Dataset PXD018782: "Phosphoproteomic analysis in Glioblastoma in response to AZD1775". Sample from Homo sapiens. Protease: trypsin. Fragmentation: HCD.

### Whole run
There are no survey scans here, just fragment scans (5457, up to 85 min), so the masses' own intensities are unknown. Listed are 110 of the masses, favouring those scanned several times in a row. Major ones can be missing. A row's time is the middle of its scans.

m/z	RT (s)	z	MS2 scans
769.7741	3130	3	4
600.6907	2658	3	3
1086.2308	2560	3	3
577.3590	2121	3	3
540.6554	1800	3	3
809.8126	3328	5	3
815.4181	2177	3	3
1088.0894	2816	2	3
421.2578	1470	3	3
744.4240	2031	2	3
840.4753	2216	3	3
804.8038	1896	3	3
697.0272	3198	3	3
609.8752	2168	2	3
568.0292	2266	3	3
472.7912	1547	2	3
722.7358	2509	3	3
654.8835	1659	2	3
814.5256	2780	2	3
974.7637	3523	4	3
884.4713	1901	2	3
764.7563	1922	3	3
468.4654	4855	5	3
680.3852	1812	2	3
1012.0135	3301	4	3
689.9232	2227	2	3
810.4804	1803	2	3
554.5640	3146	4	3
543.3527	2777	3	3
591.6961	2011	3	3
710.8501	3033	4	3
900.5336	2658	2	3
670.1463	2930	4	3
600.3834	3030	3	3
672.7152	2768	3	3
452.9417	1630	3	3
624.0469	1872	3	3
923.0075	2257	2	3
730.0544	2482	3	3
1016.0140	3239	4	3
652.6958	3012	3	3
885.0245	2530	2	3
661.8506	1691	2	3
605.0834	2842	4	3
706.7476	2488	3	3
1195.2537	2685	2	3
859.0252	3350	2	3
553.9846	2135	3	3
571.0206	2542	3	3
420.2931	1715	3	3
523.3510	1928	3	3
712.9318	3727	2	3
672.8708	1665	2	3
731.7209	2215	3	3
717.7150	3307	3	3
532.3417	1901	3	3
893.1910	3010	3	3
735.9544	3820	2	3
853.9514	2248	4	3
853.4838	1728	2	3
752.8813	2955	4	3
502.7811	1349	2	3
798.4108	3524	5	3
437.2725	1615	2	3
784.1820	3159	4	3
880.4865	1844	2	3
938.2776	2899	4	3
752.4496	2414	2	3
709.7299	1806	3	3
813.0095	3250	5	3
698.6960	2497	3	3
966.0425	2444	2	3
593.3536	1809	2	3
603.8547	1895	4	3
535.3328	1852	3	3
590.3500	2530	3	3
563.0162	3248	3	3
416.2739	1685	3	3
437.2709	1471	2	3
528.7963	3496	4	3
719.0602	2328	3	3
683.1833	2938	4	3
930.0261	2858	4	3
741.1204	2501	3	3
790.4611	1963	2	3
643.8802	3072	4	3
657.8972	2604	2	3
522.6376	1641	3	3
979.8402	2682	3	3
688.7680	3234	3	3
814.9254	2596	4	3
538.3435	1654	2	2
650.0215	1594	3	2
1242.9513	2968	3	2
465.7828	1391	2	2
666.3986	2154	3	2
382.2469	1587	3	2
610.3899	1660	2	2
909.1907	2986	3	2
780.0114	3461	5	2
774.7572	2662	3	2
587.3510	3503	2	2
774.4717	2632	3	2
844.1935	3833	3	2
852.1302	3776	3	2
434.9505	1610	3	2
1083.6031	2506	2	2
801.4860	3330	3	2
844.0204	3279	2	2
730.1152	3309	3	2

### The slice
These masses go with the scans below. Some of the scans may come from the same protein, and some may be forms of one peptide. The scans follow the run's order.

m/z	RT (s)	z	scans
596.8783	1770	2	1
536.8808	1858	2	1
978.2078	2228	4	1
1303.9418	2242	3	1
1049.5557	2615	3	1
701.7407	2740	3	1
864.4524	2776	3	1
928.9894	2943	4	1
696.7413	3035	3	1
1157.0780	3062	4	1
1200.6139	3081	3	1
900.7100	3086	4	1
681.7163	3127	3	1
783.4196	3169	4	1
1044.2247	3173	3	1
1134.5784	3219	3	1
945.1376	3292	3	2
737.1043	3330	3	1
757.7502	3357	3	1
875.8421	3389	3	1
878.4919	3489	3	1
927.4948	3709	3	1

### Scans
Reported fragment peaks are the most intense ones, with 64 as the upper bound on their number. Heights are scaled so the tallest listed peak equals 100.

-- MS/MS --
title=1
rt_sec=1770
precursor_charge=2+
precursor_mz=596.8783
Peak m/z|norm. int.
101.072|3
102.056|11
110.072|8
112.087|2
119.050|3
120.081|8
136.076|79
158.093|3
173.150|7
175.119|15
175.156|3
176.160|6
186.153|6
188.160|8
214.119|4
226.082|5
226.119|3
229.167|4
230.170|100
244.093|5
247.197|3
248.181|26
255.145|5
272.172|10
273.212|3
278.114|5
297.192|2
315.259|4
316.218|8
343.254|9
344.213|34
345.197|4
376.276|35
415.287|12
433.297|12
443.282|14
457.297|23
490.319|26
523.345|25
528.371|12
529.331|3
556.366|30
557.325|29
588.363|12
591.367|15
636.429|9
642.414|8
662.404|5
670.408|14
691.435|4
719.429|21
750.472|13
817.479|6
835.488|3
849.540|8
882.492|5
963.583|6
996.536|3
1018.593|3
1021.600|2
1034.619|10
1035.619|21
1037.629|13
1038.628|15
Interpreted peaks: imm F 120.081, int(VGG) 214.119, tag ion 230.170, a1 315.259, b1 343.254, y1 376.276, b2 457.297, y2 523.345, a3 528.371, b3 556.366, parent-NH3++ 588.363, a5 642.414, b5 670.408, y5-NH3 719.429, b6 817.479
Ranking:
* (tmt)-INVGGFK(tmt), probability 0.45
* (tmt)-LNVGGFK(tmt), probability 0.45
The sequence fits with Ile and with Leu.
Protein: Delayed-rectifier potassium channel regulatory subunit KCNS2 (KCNS2, Q9ULS6) (or a close relative)
Probably mixed in: (tmt)-INVYYNEATGGK(tmt) (3+, m/z 596.33): y2 433.297, y3 490.319, y4 591.367, y5 662.404, b5 882.492, b6 996.536

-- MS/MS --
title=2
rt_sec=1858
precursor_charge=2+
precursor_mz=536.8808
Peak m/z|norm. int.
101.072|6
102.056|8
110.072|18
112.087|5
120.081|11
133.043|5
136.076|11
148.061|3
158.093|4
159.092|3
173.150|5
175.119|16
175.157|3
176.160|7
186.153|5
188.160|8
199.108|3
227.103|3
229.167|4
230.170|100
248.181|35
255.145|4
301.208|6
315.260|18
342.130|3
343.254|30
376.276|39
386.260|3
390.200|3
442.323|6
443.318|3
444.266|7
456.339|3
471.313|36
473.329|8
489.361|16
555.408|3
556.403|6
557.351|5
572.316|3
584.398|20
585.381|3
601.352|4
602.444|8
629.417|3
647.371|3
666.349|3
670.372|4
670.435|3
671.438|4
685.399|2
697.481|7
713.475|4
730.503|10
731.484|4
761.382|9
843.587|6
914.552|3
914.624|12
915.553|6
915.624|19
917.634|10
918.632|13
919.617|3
Interpreted peaks: nothing assigned
Ranking: unidentified

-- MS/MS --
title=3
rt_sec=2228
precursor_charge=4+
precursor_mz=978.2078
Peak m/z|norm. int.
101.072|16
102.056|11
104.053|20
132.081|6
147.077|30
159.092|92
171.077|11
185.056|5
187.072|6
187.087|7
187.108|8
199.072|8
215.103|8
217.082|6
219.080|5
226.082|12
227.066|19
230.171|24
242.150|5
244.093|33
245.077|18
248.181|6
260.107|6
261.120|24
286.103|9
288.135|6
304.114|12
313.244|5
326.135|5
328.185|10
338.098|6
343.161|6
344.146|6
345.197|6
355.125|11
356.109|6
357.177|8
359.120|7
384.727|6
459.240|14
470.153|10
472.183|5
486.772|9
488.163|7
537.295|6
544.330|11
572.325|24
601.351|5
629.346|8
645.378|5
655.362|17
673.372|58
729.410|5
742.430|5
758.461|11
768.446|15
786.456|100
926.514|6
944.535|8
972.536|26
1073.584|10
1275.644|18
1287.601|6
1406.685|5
Interpreted peaks: imm Q 101.072, imm E 102.056, imm M 104.053, y1 147.077, imm W 159.092, int(GE) 187.072, int(DV-CO) 187.108, int(DV) 215.103, int(ED-CO) 217.082, int(ED-H2O) 227.066, tag ion 230.171, int(LQ) 242.150, y2-NH3 244.093, int(ED) 245.077, int(MQ) 260.107, y2 261.120, int(TSD-H2O) 286.103, int(WT) 288.135, int(TSD) 304.114, int(DVE-H2O) 326.135, int(QDV) 343.161, int(DVE) 344.146, b1 345.197, int(LQD) 357.177, int(DEN) 359.120, b2 459.240, y4-NH3 488.163, a3 544.330, b3 572.325, int(NK(tmt)E) 601.351, a4 645.378, b4-H2O 655.362, b4 673.372, int(EQNK(tmt)) 729.410, a5 758.461, b5-H2O 768.446, b5 786.456, a6 944.535, b6 972.536, b7 1073.584, b9 1275.644, b10 1406.685
Ranking:
* (tmt)-DNLTLWTSDMQGDGEEQNK(tmt)EALQDVEDENQ, probability 0.90
Protein: 14-3-3 protein epsilon (YWHAE, P62258)

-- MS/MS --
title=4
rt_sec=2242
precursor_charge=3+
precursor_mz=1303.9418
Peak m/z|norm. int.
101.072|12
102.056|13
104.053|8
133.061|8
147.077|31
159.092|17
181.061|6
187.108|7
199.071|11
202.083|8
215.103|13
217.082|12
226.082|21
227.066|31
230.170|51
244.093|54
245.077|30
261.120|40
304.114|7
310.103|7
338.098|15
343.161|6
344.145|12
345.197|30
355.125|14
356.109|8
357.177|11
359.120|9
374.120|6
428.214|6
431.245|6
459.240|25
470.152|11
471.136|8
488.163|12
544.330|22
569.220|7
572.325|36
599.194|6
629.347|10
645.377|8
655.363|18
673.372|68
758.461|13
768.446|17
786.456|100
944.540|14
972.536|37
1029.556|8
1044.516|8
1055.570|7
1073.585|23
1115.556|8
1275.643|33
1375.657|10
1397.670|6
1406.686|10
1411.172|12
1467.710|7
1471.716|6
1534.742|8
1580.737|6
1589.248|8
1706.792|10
Same neutral mass as scan 3, in a different charge state and at about the same time. The peaks in common include that scan's b4, b5, b6, b7, b9, b10, y1 and y2.
Interpreted peaks: imm Q 101.072, imm E 102.056, imm M 104.053, y1 147.077, imm W 159.092, int(DV-CO) 187.108, int(DV) 215.103, int(ED-CO) 217.082, int(ED-H2O) 227.066, tag ion 230.170, y2-NH3 244.093, int(ED) 245.077, y2 261.120, int(TSD) 304.114, int(QDV) 343.161, int(DVE) 344.145, b1 345.197, int(EDE-H2O) 356.109, int(LQD) 357.177, int(DEN) 359.120, int(EDE) 374.120, int(ALQD) 428.214, a2 431.245, b2 459.240, y4-NH3 488.163, a3 544.330, b3 572.325, a4 645.377, b4-H2O 655.363, b4 673.372, a5 758.461, b5-H2O 768.446, b5 786.456, a6 944.540, b6 972.536, b7-H2O 1055.570, b7 1073.585, b9 1275.643, b20++ 1375.657, b10 1406.686, b21++ 1411.172, b22++ 1467.710, b11 1534.742, b24-NH3++ 1580.737, b24++ 1589.248, b13 1706.792
Ranking:
* (tmt)-DNLTLWTSDMQGDGEEQNK(tmt)EALQDVEDENQ, probability 0.99
Protein: 14-3-3 protein epsilon (YWHAE, P62258)

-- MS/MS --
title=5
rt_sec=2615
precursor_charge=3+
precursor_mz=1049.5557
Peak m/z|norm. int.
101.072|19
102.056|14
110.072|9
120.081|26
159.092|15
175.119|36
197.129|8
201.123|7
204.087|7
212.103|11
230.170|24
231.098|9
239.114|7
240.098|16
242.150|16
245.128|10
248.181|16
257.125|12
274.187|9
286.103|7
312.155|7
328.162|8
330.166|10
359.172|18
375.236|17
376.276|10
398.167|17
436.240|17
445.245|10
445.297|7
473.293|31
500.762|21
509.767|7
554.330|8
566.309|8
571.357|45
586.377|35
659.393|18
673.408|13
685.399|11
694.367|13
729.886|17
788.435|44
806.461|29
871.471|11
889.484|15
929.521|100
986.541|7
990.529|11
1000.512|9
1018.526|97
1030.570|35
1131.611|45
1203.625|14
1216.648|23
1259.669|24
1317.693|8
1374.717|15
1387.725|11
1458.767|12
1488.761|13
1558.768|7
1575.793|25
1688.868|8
Interpreted peaks: imm Q 101.072, imm E 102.056, imm F 120.081, imm W 159.092, y1 175.119, int(PV) 197.129, int(IS) 201.123, int(NP) 212.103, tag ion 230.170, int(TE) 231.098, int(LQ) 242.150, int(PF) 245.128, int(QQ) 257.125, y2 274.187, int(QQA) 328.162, int(PFN) 359.172, y3 375.236, a3 445.297, b3 473.293, y5-NH3 554.330, y5 571.357, b4 586.377, b5 673.408, y6 685.399, b6 788.435, b7-H2O 871.471, b7 889.484, y8 929.521, a8 990.529, b8-H2O 1000.512, b8 1018.526, y9 1030.570, b9 1131.611, y10 1216.648, b10 1259.669, y11 1317.693, y12 1374.717, b11 1387.725, b12 1458.767, y13 1488.761, y14-NH3 1558.768, y14 1575.793, y15 1688.868
Ranking:
* (tmt)-SGVISDTELQQALSNGTWTPFNPVTVR, probability 0.99
Protein: Programmed cell death protein 6 (PDCD6, O75340)

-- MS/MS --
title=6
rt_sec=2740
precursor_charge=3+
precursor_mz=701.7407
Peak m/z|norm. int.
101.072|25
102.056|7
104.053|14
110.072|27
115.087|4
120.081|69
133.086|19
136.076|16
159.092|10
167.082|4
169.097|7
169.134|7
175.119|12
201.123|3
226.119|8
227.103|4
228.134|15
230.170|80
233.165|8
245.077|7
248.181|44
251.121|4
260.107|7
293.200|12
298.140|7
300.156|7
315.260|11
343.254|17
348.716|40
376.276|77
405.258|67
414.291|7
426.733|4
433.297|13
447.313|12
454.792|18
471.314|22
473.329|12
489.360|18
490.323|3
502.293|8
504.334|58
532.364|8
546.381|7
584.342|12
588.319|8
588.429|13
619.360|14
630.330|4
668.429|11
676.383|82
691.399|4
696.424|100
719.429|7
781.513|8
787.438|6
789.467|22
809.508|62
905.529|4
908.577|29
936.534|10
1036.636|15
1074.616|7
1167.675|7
Interpreted peaks: imm Q 101.072, imm M 104.053, imm F 120.081, int(PQ) 226.119, int(VQ) 228.134, tag ion 230.170, int(QM) 260.107, a1 315.260, b1 343.254, y1 376.276, b2 414.291, y2 447.313, b3 471.314, y3 504.334, y4 619.360, a5 668.429, y5 676.383, b5 696.424, a6 781.513, y6 789.467, b6 809.508, b7 908.577, y7 936.534, b8 1036.636, b9 1167.675
Ranking:
* (tmt)-LAGPQLVQMFIGDGAK(tmt), probability 0.99
Protein: 26S proteasome regulatory subunit 6A (PSMC3, P17980)

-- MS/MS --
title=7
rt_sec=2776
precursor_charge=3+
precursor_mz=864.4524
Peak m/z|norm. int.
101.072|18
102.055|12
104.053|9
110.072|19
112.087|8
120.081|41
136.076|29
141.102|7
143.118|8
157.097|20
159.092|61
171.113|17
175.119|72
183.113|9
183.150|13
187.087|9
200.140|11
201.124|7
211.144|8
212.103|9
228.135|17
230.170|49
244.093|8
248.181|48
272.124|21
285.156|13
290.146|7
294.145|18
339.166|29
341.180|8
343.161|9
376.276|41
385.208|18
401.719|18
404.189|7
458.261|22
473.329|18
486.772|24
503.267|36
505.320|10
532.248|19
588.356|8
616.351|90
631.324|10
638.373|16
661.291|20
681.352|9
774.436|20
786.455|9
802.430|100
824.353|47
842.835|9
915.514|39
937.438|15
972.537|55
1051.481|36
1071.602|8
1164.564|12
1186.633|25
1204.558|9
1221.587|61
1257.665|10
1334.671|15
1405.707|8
Interpreted peaks: imm Q 101.072, imm E 102.055, imm R-NH3 112.087, imm Y 136.076, int(LG-CO) 143.118, int(GV) 157.097, imm W 159.092, int(LG) 171.113, y1 175.119, int(LN-CO) 200.140, int(LN) 228.135, tag ion 230.170, int(GVD) 272.124, int(GLN) 285.156, y2 290.146, int(GVDA) 343.161, int(LGVD) 385.208, y3 404.189, b3 503.267, y4 532.248, a4 588.356, b4 616.351, y5 661.291, a5 774.436, b5 802.430, y6 824.353, b6 915.514, y7 937.438, b7 972.537, y8 1051.481, b8 1071.602, y9 1164.564, b9 1186.633, y10-NH3 1204.558, y10 1221.587, b10 1257.665, y11 1334.671, y12 1405.707
Ranking:
* (tmt)-GSELWLGVDALGLNIYEQNDR, probability 0.99
Protein: Moesin (MSN, P26038)

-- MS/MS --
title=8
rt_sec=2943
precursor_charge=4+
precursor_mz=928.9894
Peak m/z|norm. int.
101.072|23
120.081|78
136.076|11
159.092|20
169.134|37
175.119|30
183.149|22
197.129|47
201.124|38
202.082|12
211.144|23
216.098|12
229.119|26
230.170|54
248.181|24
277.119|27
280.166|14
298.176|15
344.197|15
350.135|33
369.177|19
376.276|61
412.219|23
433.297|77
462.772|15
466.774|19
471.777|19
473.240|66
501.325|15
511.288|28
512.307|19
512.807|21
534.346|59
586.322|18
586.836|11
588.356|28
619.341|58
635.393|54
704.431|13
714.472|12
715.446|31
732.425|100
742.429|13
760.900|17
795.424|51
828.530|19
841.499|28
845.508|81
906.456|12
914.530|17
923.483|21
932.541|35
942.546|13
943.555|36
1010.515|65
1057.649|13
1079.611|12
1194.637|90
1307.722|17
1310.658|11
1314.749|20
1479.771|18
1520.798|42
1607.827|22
Interpreted peaks: imm Q 101.072, imm F 120.081, int(PV-CO) 169.134, int(IP-CO) 183.149, int(PV) 197.129, int(LS) 201.124, int(SN) 202.082, int(IP) 211.144, int(SQ) 216.098, int(DI) 229.119, tag ion 230.170, int(FE) 277.119, int(PLS-H2O) 280.166, int(PLS) 298.176, int(PVF) 344.197, int(SFD) 350.135, y1 376.276, int(PLSN) 412.219, y2 433.297, int(PVFE) 473.240, int(PLSNV) 511.288, y3 534.346, int(PVFEI) 586.322, b4 619.341, y4 635.393, a5 704.431, b5 732.425, y12++ 760.900, y5 795.424, b6 845.508, y6-NH3 906.456, b7-H2O 914.530, y6 923.483, b7 932.541, y7 1010.515, b8 1079.611, b9 1194.637, b10 1307.722, y10 1310.658, b12 1479.771, y12 1520.798, b13 1607.827
Ranking:
* (tmt)-FGGQLLSFDIGDQPVFEIPLSNVSQC(cam)TTGK(tmt), probability 0.99
Protein: FACT complex subunit SSRP1 (SSRP1, Q08945)

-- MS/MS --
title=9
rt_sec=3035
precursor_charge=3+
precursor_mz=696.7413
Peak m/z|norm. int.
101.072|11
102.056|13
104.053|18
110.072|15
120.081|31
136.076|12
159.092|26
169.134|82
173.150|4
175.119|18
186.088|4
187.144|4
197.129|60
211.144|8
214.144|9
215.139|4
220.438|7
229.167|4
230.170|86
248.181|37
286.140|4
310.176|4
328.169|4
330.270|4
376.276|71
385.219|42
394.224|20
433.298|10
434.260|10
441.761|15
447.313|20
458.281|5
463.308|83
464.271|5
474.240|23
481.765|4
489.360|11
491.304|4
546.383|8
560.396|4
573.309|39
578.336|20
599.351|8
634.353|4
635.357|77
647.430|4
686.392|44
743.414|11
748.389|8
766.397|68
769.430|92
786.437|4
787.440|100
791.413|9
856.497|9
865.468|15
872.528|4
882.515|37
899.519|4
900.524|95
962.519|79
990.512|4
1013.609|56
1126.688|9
Interpreted peaks: imm E 102.056, imm M 104.053, int(PV-CO) 169.134, int(LT-CO) 187.144, int(PV) 197.129, int(LP) 211.144, int(LT) 215.139, tag ion 230.170, int(PVM) 328.169, y1 376.276, y2 463.308, b2 474.240, y7++ 481.765, b3 573.309, y3 578.336, y4 635.357, b4 686.392, y5-H2O 748.389, y5 766.397, b5-H2O 769.430, b5 787.440, y14-H2O++ 856.497, y6 865.468, a6 872.528, b6-H2O 882.515, b6 900.524, y7 962.519, b7 1013.609, b8 1126.688
Ranking:
* (tmt)-EDVLTLLLPVMGDSK(tmt), probability 0.99
Protein: 26S proteasome non-ATPase regulatory subunit 2 (PSMD2, Q13200)

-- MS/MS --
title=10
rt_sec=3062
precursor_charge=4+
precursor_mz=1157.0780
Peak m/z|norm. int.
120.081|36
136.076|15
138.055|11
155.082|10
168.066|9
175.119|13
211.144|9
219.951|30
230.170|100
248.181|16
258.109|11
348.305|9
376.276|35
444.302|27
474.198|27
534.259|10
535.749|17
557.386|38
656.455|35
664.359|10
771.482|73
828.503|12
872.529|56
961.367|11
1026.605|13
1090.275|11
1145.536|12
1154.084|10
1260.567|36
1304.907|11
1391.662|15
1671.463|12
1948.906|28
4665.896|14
Interpreted peaks: imm F 120.081, imm Y 136.076, int(PG) 155.082, y1 175.119, int(PI) 211.144, tag ion 230.170, int(EQ) 258.109, b2 444.302, int(PGFGD) 474.198, b3 557.386, b4 656.455, b5 771.482, b6 872.529, b8 1026.605, y8 1145.536, y9 1260.567, y15 1948.906
Ranking:
* (tmt)-LTIVDTPGFGDAVNNTEC(cam)WK(tmt)PITDYVDQQFEQYFR, probability 0.90
Protein: Septin-5 (SEPTIN5, Q99719)

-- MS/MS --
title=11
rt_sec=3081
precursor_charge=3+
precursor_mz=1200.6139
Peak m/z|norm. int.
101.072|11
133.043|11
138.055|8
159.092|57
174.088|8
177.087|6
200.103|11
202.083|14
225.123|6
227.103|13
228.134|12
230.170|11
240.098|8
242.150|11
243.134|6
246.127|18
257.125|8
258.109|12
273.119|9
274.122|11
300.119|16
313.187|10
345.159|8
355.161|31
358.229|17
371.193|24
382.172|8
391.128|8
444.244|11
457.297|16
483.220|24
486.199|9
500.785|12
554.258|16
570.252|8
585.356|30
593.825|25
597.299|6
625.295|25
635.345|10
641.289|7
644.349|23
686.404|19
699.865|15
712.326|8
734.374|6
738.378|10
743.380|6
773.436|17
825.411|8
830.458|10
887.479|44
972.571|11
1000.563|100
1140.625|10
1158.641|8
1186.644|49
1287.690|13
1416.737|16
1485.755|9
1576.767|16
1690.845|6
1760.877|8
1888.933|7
Interpreted peaks: imm Q 101.072, imm C(cam) 133.043, imm W 159.092, int(NS-CO) 174.088, y2 177.087, int(AQ) 200.103, int(NS) 202.083, int(EL-H2O) 225.123, int(PE) 227.103, int(VQ) 228.134, tag ion 230.170, int(EQ-H2O) 240.098, int(QL) 242.150, int(EL) 243.134, int(C(cam)I-CO) 246.127, int(QQ) 257.125, int(EQ) 258.109, y3-H2O 273.119, int(C(cam)I) 274.122, int(IAQ) 313.187, int(C(cam)IA) 345.159, int(PEQ) 355.161, b1 358.229, int(IQE) 371.193, int(TEC(cam)) 391.128, b2 457.297, int(PEQQ) 483.220, int(PEQQA) 554.258, b3 585.356, int(PEQQAA) 625.295, b4 686.404, b5 773.436, b6 830.458, b7 887.479, a8 972.571, b8 1000.563, a9 1158.641, b9 1186.644, b10 1287.690, b11 1416.737, b12 1576.767, b14 1760.877, b15 1888.933
Ranking:
* (tmt)-QVQTSGGLWTEC(cam)IAQLSPEQQAAIQELLNSA, probability 0.95
Protein: Importin-5 (IPO5, O00410)

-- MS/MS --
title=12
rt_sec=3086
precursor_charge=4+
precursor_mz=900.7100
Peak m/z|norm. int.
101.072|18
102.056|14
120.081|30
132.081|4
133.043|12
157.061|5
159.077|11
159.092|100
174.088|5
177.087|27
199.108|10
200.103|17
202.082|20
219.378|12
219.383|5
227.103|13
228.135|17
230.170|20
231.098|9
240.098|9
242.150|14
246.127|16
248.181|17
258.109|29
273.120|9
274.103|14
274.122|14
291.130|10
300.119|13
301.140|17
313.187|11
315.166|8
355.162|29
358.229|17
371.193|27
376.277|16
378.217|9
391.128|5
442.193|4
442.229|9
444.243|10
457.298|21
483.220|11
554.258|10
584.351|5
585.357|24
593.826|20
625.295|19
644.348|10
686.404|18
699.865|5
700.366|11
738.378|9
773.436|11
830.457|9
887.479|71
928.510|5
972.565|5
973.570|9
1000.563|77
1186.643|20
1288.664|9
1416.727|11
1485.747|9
The same neutral mass as scan 11, at another charge and at about the same time. Recurring here: scan 11's b4, b5, b6, b7, b8, b9, b11 and y2.
Interpreted peaks: imm Q 101.072, imm E 102.056, imm C(cam) 133.043, y2-H2O 159.077, imm W 159.092, int(NS-CO) 174.088, y2 177.087, int(PE-CO) 199.108, int(AQ) 200.103, int(NS) 202.082, int(PE) 227.103, int(VQ) 228.135, tag ion 230.170, int(TE) 231.098, int(EQ-H2O) 240.098, int(QL) 242.150, int(C(cam)I-CO) 246.127, int(EQ) 258.109, y3-H2O 273.120, y3-NH3 274.103, int(C(cam)I) 274.122, y3 291.130, int(IAQ) 313.187, int(LNS) 315.166, int(PEQ) 355.162, b1 358.229, int(IQE) 371.193, int(TEC(cam)) 391.128, int(SPEQ) 442.193, int(AIQE) 442.229, b2 457.298, int(PEQQ) 483.220, int(PEQQA) 554.258, b3 585.357, int(PEQQAA) 625.295, b4 686.404, b5 773.436, b6 830.457, b7 887.479, a8 972.565, b8 1000.563, b9 1186.643, b11 1416.727
Ranking:
* (tmt)-QVQTSGGLWTEC(cam)IAQLSPEQQAAIQELLNSA, probability 0.85
Protein: Importin-5 (IPO5, O00410)

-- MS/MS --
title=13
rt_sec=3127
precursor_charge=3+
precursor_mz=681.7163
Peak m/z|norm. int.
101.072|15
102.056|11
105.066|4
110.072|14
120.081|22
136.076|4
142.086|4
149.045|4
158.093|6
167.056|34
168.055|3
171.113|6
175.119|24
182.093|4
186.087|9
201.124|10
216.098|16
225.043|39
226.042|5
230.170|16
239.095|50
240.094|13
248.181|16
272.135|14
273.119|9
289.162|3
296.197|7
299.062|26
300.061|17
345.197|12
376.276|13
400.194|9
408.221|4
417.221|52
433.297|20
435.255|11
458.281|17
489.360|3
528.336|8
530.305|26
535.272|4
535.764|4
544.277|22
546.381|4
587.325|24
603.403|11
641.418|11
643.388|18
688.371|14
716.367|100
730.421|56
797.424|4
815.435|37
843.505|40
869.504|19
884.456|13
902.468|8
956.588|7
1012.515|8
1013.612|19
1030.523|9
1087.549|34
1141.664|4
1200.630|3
Interpreted peaks: imm Q 101.072, imm E 102.056, y1-NH3 158.093, int(GL) 171.113, y1 175.119, int(QG) 186.087, int(LS) 201.124, int(SQ) 216.098, tag ion 230.170, y2-NH3 272.135, int(SQG) 273.119, y2 289.162, b1 345.197, y4-NH3 400.194, y4 417.221, b2 458.281, y5 530.305, b3 587.325, y6 643.388, a4 688.371, b4 716.367, y7 730.421, b5-H2O 797.424, b5 815.435, y8 843.505, b6-H2O 884.456, b6 902.468, y9 956.588, b7-H2O 1012.515, y10 1013.612, b7 1030.523, b8 1087.549, y11 1141.664, b9 1200.630
Ranking:
* (tmt)-DIEEVSQGLLSLLGANR, probability 0.99
Protein: Kinetochore protein Spc24 (SPC24, Q8NBT2)

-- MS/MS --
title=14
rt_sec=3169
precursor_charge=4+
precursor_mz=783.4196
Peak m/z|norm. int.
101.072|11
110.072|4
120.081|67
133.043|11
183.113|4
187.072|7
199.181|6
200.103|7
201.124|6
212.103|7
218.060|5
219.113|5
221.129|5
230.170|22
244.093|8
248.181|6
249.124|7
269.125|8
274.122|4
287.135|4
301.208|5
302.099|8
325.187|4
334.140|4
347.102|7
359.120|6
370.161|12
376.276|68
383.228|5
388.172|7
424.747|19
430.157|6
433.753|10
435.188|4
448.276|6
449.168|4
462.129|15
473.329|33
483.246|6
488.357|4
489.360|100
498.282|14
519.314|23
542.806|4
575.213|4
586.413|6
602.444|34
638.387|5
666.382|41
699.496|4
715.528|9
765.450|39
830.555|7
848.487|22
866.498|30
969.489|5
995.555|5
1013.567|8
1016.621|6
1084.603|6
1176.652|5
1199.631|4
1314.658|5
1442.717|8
Interpreted peaks: imm Q 101.072, imm F 120.081, imm C(cam) 133.043, int(VT-H2O) 183.113, int(AD) 187.072, int(AQ) 200.103, int(VT) 201.124, int(C(cam)G) 218.060, int(FA) 219.113, int(TF-CO) 221.129, tag ion 230.170, int(DQ) 244.093, int(TF) 249.124, int(AQS-H2O) 269.125, int(LC(cam)) 274.122, int(AQS) 287.135, b1 301.208, int(ADD) 302.099, int(FAD) 334.140, int(C(cam)GE) 347.102, int(DDQ) 359.120, y1 376.276, int(ADDQ) 430.157, int(TFAD) 435.188, b2 448.276, int(FADD) 449.168, int(C(cam)GED) 462.129, y2 489.360, b3 519.314, y3 602.444, a4 638.387, b4 666.382, y4 715.528, b5 765.450, y5 830.555, b6-H2O 848.487, b6 866.498, b7-H2O 995.555, b7 1013.567, y7 1016.621, b8 1084.603, y8 1176.652, b9 1199.631, b10 1314.658, b11 1442.717
Ranking:
* (tmt)-AFAFVTFADDQIAQSLC(cam)GEDLIIK(tmt), probability 0.99
Protein: TAR DNA-binding protein 43 (TARDBP, Q13148)

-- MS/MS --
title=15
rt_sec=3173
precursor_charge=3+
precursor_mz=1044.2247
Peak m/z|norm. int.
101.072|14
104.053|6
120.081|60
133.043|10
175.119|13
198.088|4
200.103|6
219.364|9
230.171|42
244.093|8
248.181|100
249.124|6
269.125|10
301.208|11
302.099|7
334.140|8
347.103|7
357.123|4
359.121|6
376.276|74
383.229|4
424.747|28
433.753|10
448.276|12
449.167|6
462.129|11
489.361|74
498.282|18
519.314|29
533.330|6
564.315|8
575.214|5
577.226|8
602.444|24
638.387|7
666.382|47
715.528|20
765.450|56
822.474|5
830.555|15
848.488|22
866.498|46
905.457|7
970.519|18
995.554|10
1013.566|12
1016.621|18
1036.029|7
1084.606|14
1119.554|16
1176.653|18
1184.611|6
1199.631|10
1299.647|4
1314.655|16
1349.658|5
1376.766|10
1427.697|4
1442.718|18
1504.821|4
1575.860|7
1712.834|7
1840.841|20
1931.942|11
Same neutral mass as scan 14, at another charge and at about the same time. Shared peaks include scan 14's b11, y1, y2, y3, y4, y5, y7 and y8.
Interpreted peaks: imm Q 101.072, imm F 120.081, imm C(cam) 133.043, int(AQ) 200.103, tag ion 230.171, int(DQ) 244.093, int(TF) 249.124, b1 301.208, int(ADD) 302.099, int(FAD) 334.140, int(C(cam)GE) 347.103, int(DDQ) 359.121, y1 376.276, b2 448.276, int(FADD) 449.167, int(C(cam)GED) 462.129, y2 489.361, b3 519.314, y3 602.444, a4 638.387, b4 666.382, y4 715.528, b5 765.450, y5 830.555, b6-H2O 848.488, b6 866.498, b7-H2O 995.554, b7 1013.566, y7 1016.621, b8 1084.606, y8 1176.653, b9 1199.631, b10 1314.655, y10 1376.766, b11 1442.718, y11 1504.821, y12 1575.860
Ranking:
* (tmt)-AFAFVTFADDQIAQSLC(cam)GEDLIIK(tmt), probability 0.99
Protein: TAR DNA-binding protein 43 (TARDBP, Q13148)
Probably mixed in: (tmt)-FGVEQDVDMVFASFIR (2+, m/z 1045.04): y1 175.119, b3 533.330, b6 905.457, y8 970.519, b8 1119.554, y10 1184.611, y11 1299.647, b10 1349.658, y12 1427.697, y15 1712.834

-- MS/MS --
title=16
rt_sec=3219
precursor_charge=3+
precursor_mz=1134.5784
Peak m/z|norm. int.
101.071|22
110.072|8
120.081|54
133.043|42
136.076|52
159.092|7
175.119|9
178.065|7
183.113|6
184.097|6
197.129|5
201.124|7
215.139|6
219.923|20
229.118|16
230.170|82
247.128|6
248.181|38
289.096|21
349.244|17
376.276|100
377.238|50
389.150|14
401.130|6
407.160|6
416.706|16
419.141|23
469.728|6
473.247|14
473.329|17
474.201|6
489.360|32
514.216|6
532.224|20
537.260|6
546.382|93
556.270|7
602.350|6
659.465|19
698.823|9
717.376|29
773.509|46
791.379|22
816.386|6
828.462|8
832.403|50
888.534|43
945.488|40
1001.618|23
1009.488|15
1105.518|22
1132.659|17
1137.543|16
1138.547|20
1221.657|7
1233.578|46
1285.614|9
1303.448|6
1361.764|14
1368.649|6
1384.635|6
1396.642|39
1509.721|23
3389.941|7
Interpreted peaks: imm Q 101.071, imm F 120.081, imm C(cam) 133.043, imm Y 136.076, int(IT-H2O) 197.129, int(DL-CO) 201.124, int(IT) 215.139, int(DL) 229.118, tag ion 230.170, int(C(cam)Q) 289.096, a1 349.244, y1 376.276, b1 377.238, int(DLC(cam)) 389.150, int(TSDD) 419.141, int(MLDN) 474.201, y2 489.360, y3 546.382, b3 602.350, y4 659.465, b4 717.376, y5 773.509, b5 832.403, y6 888.534, b6 945.488, y7 1001.618, b7 1105.518, y8 1132.659, b8 1233.578, y10 1361.764, a9 1368.649, b9 1396.642, b10 1509.721
Ranking:
* (tmt)-FPQDDLC(cam)QYITSDDLTQMLDNLGLK(tmt), probability 0.99
Protein: Histamine N-methyltransferase (HNMT, P50135)

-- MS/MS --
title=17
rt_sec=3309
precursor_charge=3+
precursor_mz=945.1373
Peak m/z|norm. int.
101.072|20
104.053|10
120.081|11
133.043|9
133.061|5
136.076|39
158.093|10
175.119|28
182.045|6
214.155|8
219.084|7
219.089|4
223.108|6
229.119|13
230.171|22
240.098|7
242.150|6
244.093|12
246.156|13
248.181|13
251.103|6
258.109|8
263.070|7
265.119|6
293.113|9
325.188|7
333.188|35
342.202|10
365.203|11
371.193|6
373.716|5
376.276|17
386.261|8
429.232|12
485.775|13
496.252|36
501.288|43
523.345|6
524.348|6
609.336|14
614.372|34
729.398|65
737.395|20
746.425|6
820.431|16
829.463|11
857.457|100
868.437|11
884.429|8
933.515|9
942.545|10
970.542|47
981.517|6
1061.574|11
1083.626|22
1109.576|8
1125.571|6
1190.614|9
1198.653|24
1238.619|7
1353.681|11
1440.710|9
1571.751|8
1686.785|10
Interpreted peaks: imm Q 101.072, imm M 104.053, imm Y 136.076, y1-NH3 158.093, y1 175.119, int(QL-CO) 214.155, int(SY-CO) 223.108, int(DL) 229.119, tag ion 230.171, int(EQ-H2O) 240.098, int(QL) 242.150, int(DQ) 244.093, y2 246.156, int(SY) 251.103, int(EQ) 258.109, int(DM(ox)) 263.070, int(YE-CO) 265.119, int(YE) 293.113, y3 333.188, int(LLD) 342.202, int(EQL) 371.193, b2 386.261, y4 496.252, b3 501.288, y5 609.336, b4 614.372, b5 729.398, y6 737.395, a6 829.463, b6 857.457, y7 868.437, a7 942.545, b7 970.542, y8 981.517, b8 1083.626, y9 1109.576, b9 1198.653, y10 1238.619, y13-CH4SO 1571.751, y14-CH4SO 1686.785
Ranking:
* (tmt)-GVDLDQLLDM(ox)SYEQLMQLYSAR, probability 0.99
Protein: Small ribosomal subunit protein uS19 (RPS15, P62841)

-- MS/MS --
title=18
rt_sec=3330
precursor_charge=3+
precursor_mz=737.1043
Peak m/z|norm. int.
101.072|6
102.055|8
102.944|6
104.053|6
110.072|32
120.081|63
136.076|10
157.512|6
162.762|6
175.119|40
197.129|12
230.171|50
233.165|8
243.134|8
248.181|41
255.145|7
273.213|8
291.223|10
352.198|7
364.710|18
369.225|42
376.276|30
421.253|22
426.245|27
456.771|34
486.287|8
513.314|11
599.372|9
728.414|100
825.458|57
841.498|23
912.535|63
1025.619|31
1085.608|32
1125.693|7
Interpreted peaks: imm Q 101.072, imm E 102.055, imm F 120.081, y1 175.119, tag ion 230.171, int(LE) 243.134, y2-NH3 255.145, a1 273.213, y3-NH3 352.198, y3 369.225, y4 426.245, b3 486.287, b4 599.372, b5 728.414, y8 825.458, b6 841.498, b7 912.535, b8 1025.619, y10 1085.608
Ranking:
* (tmt)-AQGLELALVFLGQTLGPPR, probability 0.99
Protein: Integrator complex assembly factor BRAT1 (BRAT1, Q6PJG6)

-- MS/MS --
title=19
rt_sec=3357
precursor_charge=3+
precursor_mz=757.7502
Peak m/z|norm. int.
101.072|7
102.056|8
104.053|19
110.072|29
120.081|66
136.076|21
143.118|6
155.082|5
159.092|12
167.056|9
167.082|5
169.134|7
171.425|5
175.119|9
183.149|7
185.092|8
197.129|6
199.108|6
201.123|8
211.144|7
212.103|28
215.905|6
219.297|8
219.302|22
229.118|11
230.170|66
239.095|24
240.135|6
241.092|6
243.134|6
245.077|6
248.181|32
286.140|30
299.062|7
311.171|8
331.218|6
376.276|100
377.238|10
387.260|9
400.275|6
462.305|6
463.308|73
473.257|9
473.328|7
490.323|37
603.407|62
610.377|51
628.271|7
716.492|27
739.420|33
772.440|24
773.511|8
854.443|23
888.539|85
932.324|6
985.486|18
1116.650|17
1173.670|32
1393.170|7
Interpreted peaks: imm E 102.056, imm M 104.053, imm F 120.081, int(DI-CO) 201.123, int(DI) 229.118, tag ion 230.170, int(DE) 245.077, int(LGD) 286.140, y1 376.276, b1 377.238, y2 463.308, b2 490.323, b3 603.407, y3 610.377, b4 716.492, y4 739.420, b5 773.511, y5 854.443, b6 888.539, y6 985.486, b8 1116.650, b9 1173.670
Ranking:
* (tmt)-FLILGDIDGLMDEFSK(tmt), probability 0.99
Protein: Nuclear pore complex protein Nup107 (NUP107, P57740)

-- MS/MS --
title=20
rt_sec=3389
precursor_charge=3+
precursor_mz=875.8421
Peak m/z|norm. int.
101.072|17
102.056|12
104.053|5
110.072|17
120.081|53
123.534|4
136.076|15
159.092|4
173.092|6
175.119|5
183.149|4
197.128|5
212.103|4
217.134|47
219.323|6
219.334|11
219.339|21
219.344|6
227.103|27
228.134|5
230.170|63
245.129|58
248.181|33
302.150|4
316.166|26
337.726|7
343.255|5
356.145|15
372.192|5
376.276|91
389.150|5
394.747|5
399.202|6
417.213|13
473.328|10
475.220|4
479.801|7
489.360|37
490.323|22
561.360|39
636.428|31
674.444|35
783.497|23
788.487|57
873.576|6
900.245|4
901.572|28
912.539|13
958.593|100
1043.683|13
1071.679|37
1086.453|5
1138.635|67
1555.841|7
Interpreted peaks: imm E 102.056, imm F 120.081, int(AT) 173.092, int(PF-CO) 217.134, int(PE) 227.103, int(LN) 228.134, tag ion 230.170, int(PF) 245.129, int(PFA) 316.166, b1 343.255, int(PEE) 356.145, y1 376.276, int(PFAT) 417.213, y2 489.360, b2 490.323, b3 561.360, y3 636.428, b4 674.444, y4 783.497, b5 788.487, a6 873.576, b6 901.572, y5 912.539, b7 958.593, a8 1043.683, b8 1071.679, y7 1138.635
Ranking:
* (tmt)-LFALNLGLPFATPEEFFLK(tmt), probability 0.99
Protein: Bifunctional polynucleotide phosphatase/kinase (PNKP, Q96T60)

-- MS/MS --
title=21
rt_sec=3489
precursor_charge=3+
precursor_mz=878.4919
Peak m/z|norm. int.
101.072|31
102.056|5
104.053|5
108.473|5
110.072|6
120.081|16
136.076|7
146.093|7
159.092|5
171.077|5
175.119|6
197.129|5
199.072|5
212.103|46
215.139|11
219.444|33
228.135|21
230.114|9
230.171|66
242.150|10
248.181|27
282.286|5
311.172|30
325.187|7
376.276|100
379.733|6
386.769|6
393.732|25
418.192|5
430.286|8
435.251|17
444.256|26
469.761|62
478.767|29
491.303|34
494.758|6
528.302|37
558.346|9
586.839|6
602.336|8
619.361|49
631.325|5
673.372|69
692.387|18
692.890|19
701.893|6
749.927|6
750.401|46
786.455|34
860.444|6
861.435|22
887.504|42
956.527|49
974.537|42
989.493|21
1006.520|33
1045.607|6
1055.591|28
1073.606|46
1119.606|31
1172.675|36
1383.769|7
Interpreted peaks: imm Q 101.072, imm M 104.053, int(LT-H2O) 197.129, int(QT-H2O) 212.103, int(LT) 215.139, int(VQ) 228.135, int(QT) 230.114, tag ion 230.171, int(LQ) 242.150, y1 376.276, b2 430.286, y2 491.303, y6-H2O++ 494.758, b3 558.346, y3-NH3 602.336, y3 619.361, b4 673.372, y4 750.401, b5 786.455, y5-H2O 860.444, y5-NH3 861.435, b6 887.504, b7-H2O 956.527, b7 974.537, y6-NH3 989.493, y6 1006.520, a8 1045.607, b8-H2O 1055.591, b8 1073.606, y7 1119.606, b9 1172.675, b11-H2O 1383.769
Ranking:
* (tmt)-TVQDLTSVVQTLLQQMQDK(tmt), probability 0.99
Protein: Heat shock factor-binding protein 1 (HSBP1, O75506)

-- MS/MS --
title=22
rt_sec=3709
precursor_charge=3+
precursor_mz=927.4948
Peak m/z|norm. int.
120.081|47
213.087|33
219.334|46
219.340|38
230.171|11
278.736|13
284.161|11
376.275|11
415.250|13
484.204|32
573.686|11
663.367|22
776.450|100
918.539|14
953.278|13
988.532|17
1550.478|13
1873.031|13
Interpreted peaks: imm F 120.081, int(PD) 213.087, tag ion 230.171, b2 415.250, int(PDVGD) 484.204, b4 663.367, b5 776.450, y7 918.539, b7 988.532
Ranking:
* (tmt)-ANFTLPDVGDFLDEVLFIELQR, probability 0.60
Protein: Heterogeneous nuclear ribonucleoprotein U-like protein 1 (HNRNPUL1, Q9BUJ2), if the peptide is right

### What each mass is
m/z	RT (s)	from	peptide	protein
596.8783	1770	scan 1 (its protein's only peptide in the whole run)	(tmt)-INVGGFK(tmt) (I or L uncertain)	KCNS2 (or a close relative) (rests on one peptide)
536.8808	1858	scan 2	not assigned	-
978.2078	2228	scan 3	(tmt)-DNLTLWTSDMQGDGEEQNK(tmt)EALQDVEDENQ	YWHAE
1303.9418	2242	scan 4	(tmt)-DNLTLWTSDMQGDGEEQNK(tmt)EALQDVEDENQ	YWHAE
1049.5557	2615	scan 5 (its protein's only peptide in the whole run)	(tmt)-SGVISDTELQQALSNGTWTPFNPVTVR	PDCD6 (rests on one peptide)
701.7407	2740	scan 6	(tmt)-LAGPQLVQMFIGDGAK(tmt)	PSMC3
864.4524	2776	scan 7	(tmt)-GSELWLGVDALGLNIYEQNDR	MSN
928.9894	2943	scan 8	(tmt)-FGGQLLSFDIGDQPVFEIPLSNVSQC(cam)TTGK(tmt)	SSRP1
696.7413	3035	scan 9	(tmt)-EDVLTLLLPVMGDSK(tmt)	PSMD2
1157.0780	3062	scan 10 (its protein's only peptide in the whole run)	(tmt)-LTIVDTPGFGDAVNNTEC(cam)WK(tmt)PITDYVDQQFEQYFR	SEPTIN5 (rests on one peptide)
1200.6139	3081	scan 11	(tmt)-QVQTSGGLWTEC(cam)IAQLSPEQQAAIQELLNSA	IPO5
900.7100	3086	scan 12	(tmt)-QVQTSGGLWTEC(cam)IAQLSPEQQAAIQELLNSA	IPO5
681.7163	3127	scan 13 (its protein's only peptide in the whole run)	(tmt)-DIEEVSQGLLSLLGANR	SPC24 (rests on one peptide)
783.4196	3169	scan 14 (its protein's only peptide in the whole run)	(tmt)-AFAFVTFADDQIAQSLC(cam)GEDLIIK(tmt)	TARDBP (rests on one peptide)
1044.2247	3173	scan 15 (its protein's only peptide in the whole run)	(tmt)-AFAFVTFADDQIAQSLC(cam)GEDLIIK(tmt)	TARDBP (rests on one peptide)
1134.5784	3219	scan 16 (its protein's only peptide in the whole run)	(tmt)-FPQDDLC(cam)QYITSDDLTQMLDNLGLK(tmt)	HNMT (rests on one peptide)
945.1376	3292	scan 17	(tmt)-GVDLDQLLDM(ox)SYEQLMQLYSAR	RPS15
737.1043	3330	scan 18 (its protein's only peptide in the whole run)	(tmt)-AQGLELALVFLGQTLGPPR	BRAT1 (rests on one peptide)
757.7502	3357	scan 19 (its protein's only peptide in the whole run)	(tmt)-FLILGDIDGLMDEFSK(tmt)	NUP107 (rests on one peptide)
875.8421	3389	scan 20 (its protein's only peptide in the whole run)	(tmt)-LFALNLGLPFATPEEFFLK(tmt)	PNKP (rests on one peptide)
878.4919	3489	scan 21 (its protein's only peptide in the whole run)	(tmt)-TVQDLTSVVQTLLQQMQDK(tmt)	HSBP1 (rests on one peptide)
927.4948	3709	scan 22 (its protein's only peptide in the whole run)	(tmt)-ANFTLPDVGDFLDEVLFIELQR (uncertain)	HNRNPUL1, if the peptide is right (rests on one peptide)